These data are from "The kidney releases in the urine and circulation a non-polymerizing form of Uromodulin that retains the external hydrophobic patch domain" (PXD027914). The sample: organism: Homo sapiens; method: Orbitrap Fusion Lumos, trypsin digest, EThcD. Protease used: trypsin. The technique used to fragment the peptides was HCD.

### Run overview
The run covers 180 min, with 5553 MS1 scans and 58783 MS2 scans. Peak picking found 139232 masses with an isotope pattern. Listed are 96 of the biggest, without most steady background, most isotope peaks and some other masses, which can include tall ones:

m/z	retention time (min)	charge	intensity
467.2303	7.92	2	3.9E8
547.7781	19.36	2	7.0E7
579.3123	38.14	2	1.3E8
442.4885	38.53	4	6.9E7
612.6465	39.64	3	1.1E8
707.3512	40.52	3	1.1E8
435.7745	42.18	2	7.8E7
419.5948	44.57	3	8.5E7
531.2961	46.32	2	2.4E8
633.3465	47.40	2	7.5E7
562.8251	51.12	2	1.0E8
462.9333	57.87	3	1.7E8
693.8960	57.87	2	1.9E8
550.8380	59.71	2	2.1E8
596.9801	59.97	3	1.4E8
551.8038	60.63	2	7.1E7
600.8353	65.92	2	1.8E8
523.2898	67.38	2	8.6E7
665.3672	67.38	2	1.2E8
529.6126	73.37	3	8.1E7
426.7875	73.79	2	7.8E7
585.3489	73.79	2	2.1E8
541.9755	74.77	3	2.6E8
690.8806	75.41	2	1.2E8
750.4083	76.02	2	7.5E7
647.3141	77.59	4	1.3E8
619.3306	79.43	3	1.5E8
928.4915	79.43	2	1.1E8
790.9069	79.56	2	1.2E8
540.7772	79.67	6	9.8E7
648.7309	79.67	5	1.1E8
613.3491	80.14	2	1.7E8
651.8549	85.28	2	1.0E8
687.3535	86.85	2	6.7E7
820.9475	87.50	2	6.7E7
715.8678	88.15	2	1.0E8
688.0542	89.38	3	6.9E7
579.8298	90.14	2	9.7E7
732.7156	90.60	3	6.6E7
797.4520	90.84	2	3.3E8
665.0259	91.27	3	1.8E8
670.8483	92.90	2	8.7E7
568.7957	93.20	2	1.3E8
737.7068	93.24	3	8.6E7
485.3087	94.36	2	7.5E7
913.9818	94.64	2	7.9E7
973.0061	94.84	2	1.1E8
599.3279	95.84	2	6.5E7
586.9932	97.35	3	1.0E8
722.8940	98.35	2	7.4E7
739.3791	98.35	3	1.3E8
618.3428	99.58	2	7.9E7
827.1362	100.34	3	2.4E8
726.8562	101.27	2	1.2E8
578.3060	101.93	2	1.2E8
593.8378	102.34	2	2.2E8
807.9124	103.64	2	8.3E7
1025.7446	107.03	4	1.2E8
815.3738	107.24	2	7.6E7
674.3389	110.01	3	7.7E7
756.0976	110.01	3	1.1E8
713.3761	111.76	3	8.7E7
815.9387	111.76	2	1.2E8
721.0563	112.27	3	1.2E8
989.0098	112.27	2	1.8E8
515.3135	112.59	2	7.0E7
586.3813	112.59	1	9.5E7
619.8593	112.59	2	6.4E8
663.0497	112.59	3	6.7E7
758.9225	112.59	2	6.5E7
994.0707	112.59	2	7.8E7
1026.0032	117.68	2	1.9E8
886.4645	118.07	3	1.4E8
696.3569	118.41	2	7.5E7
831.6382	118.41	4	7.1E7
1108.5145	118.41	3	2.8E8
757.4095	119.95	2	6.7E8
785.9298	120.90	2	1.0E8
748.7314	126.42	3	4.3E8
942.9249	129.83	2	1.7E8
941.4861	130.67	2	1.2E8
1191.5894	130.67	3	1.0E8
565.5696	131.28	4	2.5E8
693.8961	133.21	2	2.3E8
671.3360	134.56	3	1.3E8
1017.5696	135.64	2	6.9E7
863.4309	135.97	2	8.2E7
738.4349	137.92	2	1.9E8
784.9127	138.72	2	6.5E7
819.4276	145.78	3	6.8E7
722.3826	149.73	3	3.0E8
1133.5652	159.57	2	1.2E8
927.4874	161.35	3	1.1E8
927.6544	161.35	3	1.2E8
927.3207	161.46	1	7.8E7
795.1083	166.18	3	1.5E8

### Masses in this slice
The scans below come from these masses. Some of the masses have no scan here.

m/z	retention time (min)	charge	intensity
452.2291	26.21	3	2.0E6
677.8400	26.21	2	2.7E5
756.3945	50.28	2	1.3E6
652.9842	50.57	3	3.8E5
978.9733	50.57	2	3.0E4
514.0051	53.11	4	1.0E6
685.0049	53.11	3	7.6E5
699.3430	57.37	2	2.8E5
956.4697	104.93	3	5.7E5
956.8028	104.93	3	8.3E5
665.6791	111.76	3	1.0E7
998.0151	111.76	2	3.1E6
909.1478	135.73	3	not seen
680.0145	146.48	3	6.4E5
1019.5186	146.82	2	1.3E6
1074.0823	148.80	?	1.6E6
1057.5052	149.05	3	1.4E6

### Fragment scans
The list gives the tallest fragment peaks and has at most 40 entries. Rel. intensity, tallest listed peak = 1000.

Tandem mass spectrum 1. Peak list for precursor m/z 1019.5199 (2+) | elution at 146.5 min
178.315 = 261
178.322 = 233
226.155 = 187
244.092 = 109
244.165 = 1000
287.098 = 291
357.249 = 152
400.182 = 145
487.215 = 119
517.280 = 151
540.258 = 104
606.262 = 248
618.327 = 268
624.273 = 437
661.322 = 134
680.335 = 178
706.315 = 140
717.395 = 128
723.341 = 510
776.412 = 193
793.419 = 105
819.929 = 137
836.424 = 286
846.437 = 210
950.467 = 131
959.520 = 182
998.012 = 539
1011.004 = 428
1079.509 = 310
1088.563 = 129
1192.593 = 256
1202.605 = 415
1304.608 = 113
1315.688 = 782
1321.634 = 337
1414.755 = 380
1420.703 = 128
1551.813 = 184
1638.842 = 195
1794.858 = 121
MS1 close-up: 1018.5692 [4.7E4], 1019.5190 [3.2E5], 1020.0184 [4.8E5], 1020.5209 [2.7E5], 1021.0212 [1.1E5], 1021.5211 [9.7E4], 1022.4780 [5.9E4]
Putative peptide: [Carbamyl]-GGEISHVLNEIEVTC[Carbamidomethyl]LPK, 40%
Annotated peaks:
m/z 226.155: y2-H2O
m/z 244.092: int. NE
m/z 244.165: y2
m/z 287.098: b3
m/z 357.249: y3
m/z 400.182: b4
m/z 487.215: b5
m/z 517.280: y4
m/z 540.258: b10^2+
m/z 606.262: b6-H2O
m/z 618.327: y5
m/z 624.273: b6
m/z 661.322: b12^2+
m/z 717.395: y6
m/z 723.341: b7
m/z 776.412: y13^2+
m/z 819.929: y14^2+
m/z 836.424: b8
m/z 846.437: y7
m/z 950.467: b9
m/z 959.520: y8
m/z 1011.004: parent-NH3^2+
m/z 1079.509: b10
m/z 1088.563: y9
m/z 1192.593: b11
m/z 1202.605: y10
m/z 1304.608: b12-NH3
m/z 1315.688: y11
m/z 1321.634: b12
m/z 1414.755: y12
m/z 1420.703: b13
m/z 1551.813: y13
m/z 1638.842: y14
m/z 1794.858: b16

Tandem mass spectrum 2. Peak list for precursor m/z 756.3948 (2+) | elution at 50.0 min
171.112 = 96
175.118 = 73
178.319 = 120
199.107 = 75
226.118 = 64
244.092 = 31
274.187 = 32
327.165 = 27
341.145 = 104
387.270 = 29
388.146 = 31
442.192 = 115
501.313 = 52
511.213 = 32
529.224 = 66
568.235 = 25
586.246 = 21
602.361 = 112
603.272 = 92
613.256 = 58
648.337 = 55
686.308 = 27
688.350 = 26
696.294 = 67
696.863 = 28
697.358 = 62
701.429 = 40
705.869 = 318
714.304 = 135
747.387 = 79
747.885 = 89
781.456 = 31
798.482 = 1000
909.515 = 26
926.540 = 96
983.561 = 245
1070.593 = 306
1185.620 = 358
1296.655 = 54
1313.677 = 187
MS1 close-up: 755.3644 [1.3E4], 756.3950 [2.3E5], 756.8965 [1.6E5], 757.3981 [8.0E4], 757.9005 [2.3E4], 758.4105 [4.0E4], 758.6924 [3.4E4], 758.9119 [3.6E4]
Putative peptide: TPQDSGQPVTNLVR, 99%
Annotated peaks:
m/z 171.112: a2
m/z 175.118: y1
m/z 199.107: b2
m/z 226.118: int. PQ
m/z 244.092: int. QD
m/z 274.187: y2
m/z 327.165: b3
m/z 341.145: int. PQD
m/z 387.270: y3
m/z 388.146: int. QDSG
m/z 442.192: b4
m/z 501.313: y4
m/z 511.213: b5-H2O
m/z 529.224: b5
m/z 568.235: b6-H2O
m/z 586.246: b6
m/z 602.361: y5
m/z 613.256: int. PQDSGQ
m/z 648.337: y12-H2O^2+
m/z 686.308: a7
m/z 696.294: b7-H2O
m/z 696.863: y13-H2O^2+
m/z 697.358: y13-NH3^2+
m/z 701.429: y6
m/z 705.869: y13^2+
m/z 714.304: b7
m/z 747.387: parent-H2O^2+
m/z 747.885: parent-NH3^2+
m/z 781.456: y7-NH3
m/z 798.482: y7
m/z 909.515: y8-NH3
m/z 926.540: y8
m/z 983.561: y9
m/z 1070.593: y10
m/z 1185.620: y11
m/z 1296.655: y12-NH3
m/z 1313.677: y12

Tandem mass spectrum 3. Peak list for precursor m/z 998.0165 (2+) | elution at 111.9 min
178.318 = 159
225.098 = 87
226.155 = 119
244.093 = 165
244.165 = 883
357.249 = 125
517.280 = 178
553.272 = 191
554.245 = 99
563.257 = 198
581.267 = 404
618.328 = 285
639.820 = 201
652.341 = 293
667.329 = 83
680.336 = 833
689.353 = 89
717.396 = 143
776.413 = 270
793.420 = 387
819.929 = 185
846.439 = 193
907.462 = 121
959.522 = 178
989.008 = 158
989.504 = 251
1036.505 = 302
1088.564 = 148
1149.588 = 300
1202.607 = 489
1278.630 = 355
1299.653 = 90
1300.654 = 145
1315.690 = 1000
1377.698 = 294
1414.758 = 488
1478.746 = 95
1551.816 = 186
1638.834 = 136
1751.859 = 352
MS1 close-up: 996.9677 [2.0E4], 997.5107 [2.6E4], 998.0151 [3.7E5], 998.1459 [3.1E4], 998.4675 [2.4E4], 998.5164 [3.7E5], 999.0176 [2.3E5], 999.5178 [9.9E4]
Putative peptide: GGEISHVLNEIEVTC[Carbamidomethyl]LPK, 99%
Annotated peaks:
m/z 225.098: int. SH
m/z 226.155: y2-H2O
m/z 244.093: b3
m/z 244.165: y2
m/z 357.249: y3
m/z 517.280: y4
m/z 553.272: a6
m/z 563.257: b6-H2O
m/z 581.267: b6
m/z 618.328: y5
m/z 639.820: b12^2+
m/z 652.341: a7
m/z 680.336: b7
m/z 689.353: b13^2+
m/z 717.396: y6
m/z 776.413: y13^2+
m/z 793.420: b8
m/z 819.929: y14^2+
m/z 846.439: y7
m/z 907.462: b9
m/z 959.522: y8
m/z 989.008: parent-H2O^2+
m/z 989.504: parent-NH3^2+
m/z 1036.505: b10
m/z 1088.564: y9
m/z 1149.588: b11
m/z 1202.607: y10
m/z 1278.630: b12
m/z 1315.690: y11
m/z 1377.698: b13
m/z 1414.758: y12
m/z 1478.746: b14
m/z 1551.816: y13
m/z 1751.859: b16

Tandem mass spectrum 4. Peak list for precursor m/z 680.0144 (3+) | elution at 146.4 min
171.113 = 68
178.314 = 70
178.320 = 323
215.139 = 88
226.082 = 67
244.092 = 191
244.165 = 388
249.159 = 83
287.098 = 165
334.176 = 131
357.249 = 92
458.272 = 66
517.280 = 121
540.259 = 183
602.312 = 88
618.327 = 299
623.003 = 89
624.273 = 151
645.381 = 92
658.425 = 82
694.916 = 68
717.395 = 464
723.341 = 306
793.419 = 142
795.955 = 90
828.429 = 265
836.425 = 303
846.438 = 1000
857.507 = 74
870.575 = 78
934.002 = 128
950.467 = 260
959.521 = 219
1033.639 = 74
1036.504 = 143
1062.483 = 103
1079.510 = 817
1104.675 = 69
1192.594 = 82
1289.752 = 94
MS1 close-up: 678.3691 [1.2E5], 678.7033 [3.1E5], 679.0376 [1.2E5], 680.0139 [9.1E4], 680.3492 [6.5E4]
Putative peptide: [Carbamyl]-GGEISHVLNEIEVTC[Carbamidomethyl]LPK, 40%
Annotated peaks:
m/z 226.082: int. NE-H2O
m/z 244.092: int. NE
m/z 244.165: y2
m/z 287.098: b3
m/z 357.249: y3
m/z 517.280: y4
m/z 540.259: b10^2+
m/z 618.327: y5
m/z 624.273: b6
m/z 717.395: y6
m/z 723.341: b7
m/z 828.429: y7-H2O
m/z 836.425: b8
m/z 846.438: y7
m/z 950.467: b9
m/z 959.521: y8
m/z 1062.483: b10-NH3
m/z 1079.510: b10
m/z 1192.594: b11

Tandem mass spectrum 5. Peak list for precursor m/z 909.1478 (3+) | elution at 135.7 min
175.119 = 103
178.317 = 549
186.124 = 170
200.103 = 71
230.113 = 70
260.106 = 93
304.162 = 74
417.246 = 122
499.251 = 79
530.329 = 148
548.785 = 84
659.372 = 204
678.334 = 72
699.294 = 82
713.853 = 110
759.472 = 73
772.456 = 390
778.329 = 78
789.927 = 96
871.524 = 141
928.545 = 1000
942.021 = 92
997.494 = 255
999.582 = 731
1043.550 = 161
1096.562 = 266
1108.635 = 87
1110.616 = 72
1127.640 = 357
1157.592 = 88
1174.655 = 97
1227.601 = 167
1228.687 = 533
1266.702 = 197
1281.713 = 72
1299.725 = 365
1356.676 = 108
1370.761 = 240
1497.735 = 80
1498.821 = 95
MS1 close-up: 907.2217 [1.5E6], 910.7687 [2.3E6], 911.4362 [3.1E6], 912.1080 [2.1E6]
Putative peptide: IGKPDATDAQVMQAATQAGVLEIIER, 99%
Annotated peaks:
m/z 175.119: y1
m/z 186.124: int. GK
m/z 200.103: int. AQ
m/z 230.113: int. TQ
m/z 260.106: int. MQ
m/z 304.162: y2
m/z 417.246: y3
m/z 499.251: b10^2+
m/z 530.329: y4
m/z 548.785: b11^2+
m/z 659.372: y5
m/z 678.334: b13^2+
m/z 713.853: b14^2+
m/z 772.456: y6
m/z 871.524: y7
m/z 928.545: y8
m/z 997.494: b10
m/z 999.582: y9
m/z 1096.562: b11
m/z 1110.616: y10-NH3
m/z 1127.640: y10
m/z 1227.601: b12
m/z 1228.687: y11
m/z 1281.713: y12-H2O
m/z 1299.725: y12
m/z 1370.761: y13
m/z 1497.735: b15
m/z 1498.821: y14

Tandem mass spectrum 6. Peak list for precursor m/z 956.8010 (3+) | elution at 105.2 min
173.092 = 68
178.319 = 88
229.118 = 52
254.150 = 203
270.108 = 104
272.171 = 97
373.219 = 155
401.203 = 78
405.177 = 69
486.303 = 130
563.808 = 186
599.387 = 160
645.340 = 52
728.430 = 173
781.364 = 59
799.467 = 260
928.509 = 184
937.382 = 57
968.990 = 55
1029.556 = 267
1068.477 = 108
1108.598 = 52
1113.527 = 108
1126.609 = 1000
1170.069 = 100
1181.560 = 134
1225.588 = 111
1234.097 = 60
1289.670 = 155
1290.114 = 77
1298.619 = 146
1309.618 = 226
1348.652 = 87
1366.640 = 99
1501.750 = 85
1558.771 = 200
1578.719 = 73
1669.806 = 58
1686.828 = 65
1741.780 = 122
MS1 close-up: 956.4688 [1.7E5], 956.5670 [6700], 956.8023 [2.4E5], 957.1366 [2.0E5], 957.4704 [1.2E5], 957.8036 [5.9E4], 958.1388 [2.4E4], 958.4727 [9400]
Putative peptide: ATVEQLC[Carbamidomethyl]EHIQGPDYPTEAEIITPR with an M+1 precursor, 99%
Annotated peaks:
m/z 173.092: b2
m/z 229.118: int. VE
m/z 254.150: b3-H2O
m/z 270.108: int. GPD
m/z 272.171: y2
m/z 373.219: y3
m/z 401.203: b4
m/z 486.303: y4
m/z 563.808: y10^2+
m/z 599.387: y5
m/z 645.340: y11^2+
m/z 728.430: y6
m/z 799.467: y7
m/z 928.509: y8
m/z 968.990: y17^2+
m/z 1029.556: y9
m/z 1068.477: b9
m/z 1108.598: y10-H2O
m/z 1113.527: y19^2+
m/z 1126.609: y10
m/z 1170.069: y20^2+
m/z 1181.560: b10
m/z 1225.588: y21-NH3^2+
m/z 1234.097: y21^2+
m/z 1289.670: y11
m/z 1298.619: b23^2+
m/z 1309.618: b11
m/z 1366.640: b12
m/z 1501.750: y13
m/z 1558.771: y14
m/z 1578.719: b14
m/z 1669.806: y15-NH3
m/z 1686.828: y15
m/z 1741.780: b15

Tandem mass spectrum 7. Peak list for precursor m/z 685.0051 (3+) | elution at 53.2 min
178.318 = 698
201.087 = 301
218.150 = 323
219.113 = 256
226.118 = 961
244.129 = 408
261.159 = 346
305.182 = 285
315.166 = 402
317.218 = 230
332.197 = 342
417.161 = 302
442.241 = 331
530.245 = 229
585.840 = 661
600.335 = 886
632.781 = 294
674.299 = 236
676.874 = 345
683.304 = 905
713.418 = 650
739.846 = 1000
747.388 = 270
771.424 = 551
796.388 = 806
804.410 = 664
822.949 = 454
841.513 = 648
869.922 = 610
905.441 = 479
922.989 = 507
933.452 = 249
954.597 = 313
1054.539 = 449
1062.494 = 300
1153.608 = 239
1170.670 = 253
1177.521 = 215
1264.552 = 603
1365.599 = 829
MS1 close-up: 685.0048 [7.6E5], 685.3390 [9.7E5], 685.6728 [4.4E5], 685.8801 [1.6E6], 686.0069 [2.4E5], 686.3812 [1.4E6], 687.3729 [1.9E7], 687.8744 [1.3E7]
Putative peptide: GSVAFLITSDEEGPAHHGTK, 99%
Annotated peaks:
m/z 219.113: int. AF
m/z 226.118: b3-H2O
m/z 244.129: b3
m/z 261.159: int. FL
m/z 305.182: y3
m/z 315.166: b4
m/z 332.197: int. AFL
m/z 442.241: y4
m/z 632.781: y12^2+
m/z 674.299: y13-H2O^2+
m/z 683.304: y13^2+
m/z 739.846: y14^2+
m/z 747.388: y7
m/z 796.388: y15^2+
m/z 804.410: y8
m/z 869.922: y16^2+
m/z 905.441: y17^2+
m/z 933.452: y9
m/z 1062.494: y10
m/z 1177.521: y11
m/z 1264.552: y12
m/z 1365.599: y13
Likely also present: AETDLKLPADVAK, charge 2, m/z 685.88; its peaks: b2 201.087, y2 218.150, y3 317.218, b4 417.161, b5 530.245, y6 600.335, y7 713.418, b7 771.424, y8 841.513, y9 954.597, b10 1054.539, b11 1153.608, y11 1170.670

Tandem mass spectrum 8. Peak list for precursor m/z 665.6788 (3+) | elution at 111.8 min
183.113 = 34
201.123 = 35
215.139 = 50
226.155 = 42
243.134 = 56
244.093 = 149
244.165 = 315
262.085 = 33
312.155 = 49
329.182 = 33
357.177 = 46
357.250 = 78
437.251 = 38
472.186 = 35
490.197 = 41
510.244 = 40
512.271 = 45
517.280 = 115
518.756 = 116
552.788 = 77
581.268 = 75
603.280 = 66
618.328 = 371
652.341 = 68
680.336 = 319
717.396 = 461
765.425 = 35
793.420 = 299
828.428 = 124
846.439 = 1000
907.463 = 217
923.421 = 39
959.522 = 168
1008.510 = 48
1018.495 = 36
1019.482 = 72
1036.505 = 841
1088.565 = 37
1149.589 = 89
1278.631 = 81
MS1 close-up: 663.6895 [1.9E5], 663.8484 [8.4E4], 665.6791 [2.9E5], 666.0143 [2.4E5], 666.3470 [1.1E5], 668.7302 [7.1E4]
Same neutral mass as scan 3, in a different charge state and at about the same time. Shared peaks include that scan's y2, y3, y4, y5, y6, y7, y8 and y9.
Putative peptide: GGEISHVLNEIEVTC[Carbamidomethyl]LPK, 99%
Annotated peaks:
m/z 183.113: int. IS-H2O
m/z 201.123: int. IS
m/z 215.139: int. EI-CO
m/z 226.155: y2-H2O
m/z 243.134: int. EI
m/z 244.093: b3
m/z 244.165: y2
m/z 262.085: int. TC[Carbamidomethyl]
m/z 329.182: a4
m/z 357.177: b4
m/z 357.250: y3
m/z 437.251: int. ISHV
m/z 490.197: int. EVTC[Carbamidomethyl]
m/z 510.244: b10-NH3^2+
m/z 517.280: y4
m/z 518.756: b10^2+
m/z 581.268: b6
m/z 618.328: y5
m/z 652.341: a7
m/z 680.336: b7
m/z 717.396: y6
m/z 765.425: a8
m/z 793.420: b8
m/z 828.428: y7-H2O
m/z 846.439: y7
m/z 907.463: b9
m/z 959.522: y8
m/z 1008.510: a10
m/z 1018.495: b10-H2O
m/z 1019.482: b10-NH3
m/z 1036.505: b10
m/z 1088.565: y9
m/z 1149.589: b11
m/z 1278.631: b12

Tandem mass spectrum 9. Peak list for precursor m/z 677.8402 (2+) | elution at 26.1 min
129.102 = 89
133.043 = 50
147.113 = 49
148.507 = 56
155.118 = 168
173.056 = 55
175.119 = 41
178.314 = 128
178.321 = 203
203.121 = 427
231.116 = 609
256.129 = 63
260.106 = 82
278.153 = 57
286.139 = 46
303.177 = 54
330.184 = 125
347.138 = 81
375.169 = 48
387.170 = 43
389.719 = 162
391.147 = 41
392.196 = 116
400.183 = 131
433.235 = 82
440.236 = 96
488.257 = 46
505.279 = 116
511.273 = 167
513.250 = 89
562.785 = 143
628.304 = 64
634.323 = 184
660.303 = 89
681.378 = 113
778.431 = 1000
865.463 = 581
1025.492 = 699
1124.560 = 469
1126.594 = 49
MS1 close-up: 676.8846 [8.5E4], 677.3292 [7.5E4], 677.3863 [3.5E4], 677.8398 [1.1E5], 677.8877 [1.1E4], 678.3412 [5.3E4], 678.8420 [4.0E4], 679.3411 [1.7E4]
Putative peptide: VMVC[Carbamidomethyl]SPGLAHQR, 99%
Annotated peaks:
m/z 133.043: immonium C(cam)
m/z 175.119: y1
m/z 203.121: a2
m/z 231.116: b2
m/z 260.106: int. VC[Carbamidomethyl]
m/z 303.177: y2
m/z 330.184: b3
m/z 347.138: int. VC[Carbamidomethyl]S
m/z 389.719: y7^2+
m/z 391.147: int. MVC[Carbamidomethyl]
m/z 433.235: y8^2+
m/z 440.236: y3
m/z 511.273: y4
m/z 513.250: y9^2+
m/z 562.785: y10^2+
m/z 628.304: y11^2+
m/z 681.378: y6
m/z 778.431: y7
m/z 865.463: y8
m/z 1025.492: y9
m/z 1124.560: y10

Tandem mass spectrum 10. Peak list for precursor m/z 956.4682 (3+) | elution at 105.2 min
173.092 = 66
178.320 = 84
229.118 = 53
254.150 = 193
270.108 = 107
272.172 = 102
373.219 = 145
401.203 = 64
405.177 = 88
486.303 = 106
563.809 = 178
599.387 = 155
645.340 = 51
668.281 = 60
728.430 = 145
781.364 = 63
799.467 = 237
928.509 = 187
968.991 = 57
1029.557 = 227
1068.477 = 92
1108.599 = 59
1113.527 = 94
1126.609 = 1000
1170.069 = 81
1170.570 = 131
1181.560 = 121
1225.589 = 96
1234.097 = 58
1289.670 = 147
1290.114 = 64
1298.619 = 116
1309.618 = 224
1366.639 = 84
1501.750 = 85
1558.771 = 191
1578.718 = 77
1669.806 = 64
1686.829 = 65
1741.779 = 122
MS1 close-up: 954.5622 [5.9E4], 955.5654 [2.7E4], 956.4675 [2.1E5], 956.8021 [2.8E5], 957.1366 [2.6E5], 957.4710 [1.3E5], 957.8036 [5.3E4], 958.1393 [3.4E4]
Putative peptide: ATVEQLC[Carbamidomethyl]EHIQGPDYPTEAEIITPR, 99%
Annotated peaks:
m/z 173.092: b2
m/z 229.118: int. VE
m/z 254.150: b3-H2O
m/z 270.108: int. GPD
m/z 272.172: y2
m/z 373.219: y3
m/z 401.203: b4
m/z 486.303: y4
m/z 563.809: y10^2+
m/z 599.387: y5
m/z 645.340: y11^2+
m/z 728.430: y6
m/z 799.467: y7
m/z 928.509: y8
m/z 968.991: y17^2+
m/z 1029.557: y9
m/z 1068.477: b9
m/z 1108.599: y10-H2O
m/z 1113.527: y19^2+
m/z 1126.609: y10
m/z 1170.069: y20^2+
m/z 1170.570: y20^2+ isotope
m/z 1181.560: b10
m/z 1225.589: y21-NH3^2+
m/z 1234.097: y21^2+
m/z 1289.670: y11
m/z 1298.619: b23^2+
m/z 1309.618: b11
m/z 1366.639: b12
m/z 1501.750: y13
m/z 1558.771: y14
m/z 1578.718: b14
m/z 1669.806: y15-NH3
m/z 1686.829: y15
m/z 1741.779: b15

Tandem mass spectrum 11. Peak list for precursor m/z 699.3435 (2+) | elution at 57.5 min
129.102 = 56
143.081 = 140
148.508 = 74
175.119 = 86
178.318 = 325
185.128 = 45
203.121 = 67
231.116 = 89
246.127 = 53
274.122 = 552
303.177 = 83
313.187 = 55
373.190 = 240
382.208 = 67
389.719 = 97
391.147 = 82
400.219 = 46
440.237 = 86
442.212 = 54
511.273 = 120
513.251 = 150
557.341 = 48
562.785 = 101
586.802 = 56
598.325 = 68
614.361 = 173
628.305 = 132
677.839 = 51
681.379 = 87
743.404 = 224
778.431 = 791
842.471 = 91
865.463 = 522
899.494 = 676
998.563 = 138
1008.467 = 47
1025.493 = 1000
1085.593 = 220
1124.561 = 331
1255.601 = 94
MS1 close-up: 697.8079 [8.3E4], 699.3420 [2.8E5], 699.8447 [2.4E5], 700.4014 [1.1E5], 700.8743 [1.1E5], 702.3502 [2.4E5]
Against scan 9, the neutral mass is about 43.01 Da heavier. The peaks in common include scan 9's y7, y7^2+, y8, y9, y9^2+, y10, y10^2+ and y11^2+. Shifted by that mass: that scan's b2 to 274.122, b3 to 373.190.
Putative peptide: [Carbamyl]-VMVC[Carbamidomethyl]SPGLAHQR, 85%
Annotated peaks:
m/z 143.081: b1
m/z 175.119: y1
m/z 185.128: int. LA
m/z 203.121: int. MV-CO
m/z 231.116: int. MV
m/z 246.127: a2
m/z 274.122: b2
m/z 303.177: y2
m/z 373.190: b3
m/z 389.719: y7^2+
m/z 391.147: int. MVC[Carbamidomethyl]
m/z 440.237: y3
m/z 511.273: y4
m/z 513.251: y9^2+
m/z 562.785: y10^2+
m/z 628.305: y11^2+
m/z 681.379: y6
m/z 778.431: y7
m/z 865.463: y8
m/z 1008.467: y9-NH3
m/z 1025.493: y9
m/z 1124.561: y10
m/z 1255.601: y11

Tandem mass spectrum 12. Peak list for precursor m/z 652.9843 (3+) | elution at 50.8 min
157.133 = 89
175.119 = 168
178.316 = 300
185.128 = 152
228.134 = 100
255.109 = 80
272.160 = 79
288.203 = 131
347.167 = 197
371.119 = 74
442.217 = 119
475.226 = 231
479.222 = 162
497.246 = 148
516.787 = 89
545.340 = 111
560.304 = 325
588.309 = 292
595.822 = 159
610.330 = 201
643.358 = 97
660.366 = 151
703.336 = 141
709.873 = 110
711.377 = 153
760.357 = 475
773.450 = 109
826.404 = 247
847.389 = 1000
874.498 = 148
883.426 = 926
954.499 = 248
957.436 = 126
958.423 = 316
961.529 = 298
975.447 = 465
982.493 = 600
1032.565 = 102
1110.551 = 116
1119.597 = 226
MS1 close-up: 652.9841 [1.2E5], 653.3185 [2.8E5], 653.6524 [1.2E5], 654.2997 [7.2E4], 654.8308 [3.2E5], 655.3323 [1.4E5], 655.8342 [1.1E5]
Putative peptide: DRPQLTDGVQSGDLQGDR, 99%
Annotated peaks:
m/z 175.119: y1
m/z 228.134: int. VQ
m/z 255.109: b2-NH3
m/z 347.167: y3
m/z 442.217: b8^2+
m/z 475.226: y4
m/z 479.222: y9-H2O^2+
m/z 497.246: b4
m/z 588.309: y5
m/z 610.330: b5
m/z 703.336: y6
m/z 711.377: b6
m/z 760.357: y7
m/z 826.404: b7
m/z 847.389: y8
m/z 883.426: b8
m/z 954.499: a9
m/z 957.436: y9-H2O
m/z 958.423: y9-NH3
m/z 975.447: y9
m/z 982.493: b9
m/z 1110.551: b10

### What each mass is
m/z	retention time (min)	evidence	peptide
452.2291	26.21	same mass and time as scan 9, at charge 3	VMVC[Carbamidomethyl]SPGLAHQR
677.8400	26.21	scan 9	VMVC[Carbamidomethyl]SPGLAHQR
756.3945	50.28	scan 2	TPQDSGQPVTNLVR
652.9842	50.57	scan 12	DRPQLTDGVQSGDLQGDR
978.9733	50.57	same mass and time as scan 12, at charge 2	DRPQLTDGVQSGDLQGDR
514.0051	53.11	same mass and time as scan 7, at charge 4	GSVAFLITSDEEGPAHHGTK
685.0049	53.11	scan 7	GSVAFLITSDEEGPAHHGTK
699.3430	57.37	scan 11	[Carbamyl]-VMVC[Carbamidomethyl]SPGLAHQR
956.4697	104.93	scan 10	ATVEQLC[Carbamidomethyl]EHIQGPDYPTEAEIITPR
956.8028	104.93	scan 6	ATVEQLC[Carbamidomethyl]EHIQGPDYPTEAEIITPR with an M+1 precursor
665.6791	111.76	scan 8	GGEISHVLNEIEVTC[Carbamidomethyl]LPK
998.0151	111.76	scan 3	GGEISHVLNEIEVTC[Carbamidomethyl]LPK
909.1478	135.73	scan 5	IGKPDATDAQVMQAATQAGVLEIIER
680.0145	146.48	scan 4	[Carbamyl]-GGEISHVLNEIEVTC[Carbamidomethyl]LPK (only a guess)
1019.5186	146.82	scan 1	[Carbamyl]-GGEISHVLNEIEVTC[Carbamidomethyl]LPK (only a guess)
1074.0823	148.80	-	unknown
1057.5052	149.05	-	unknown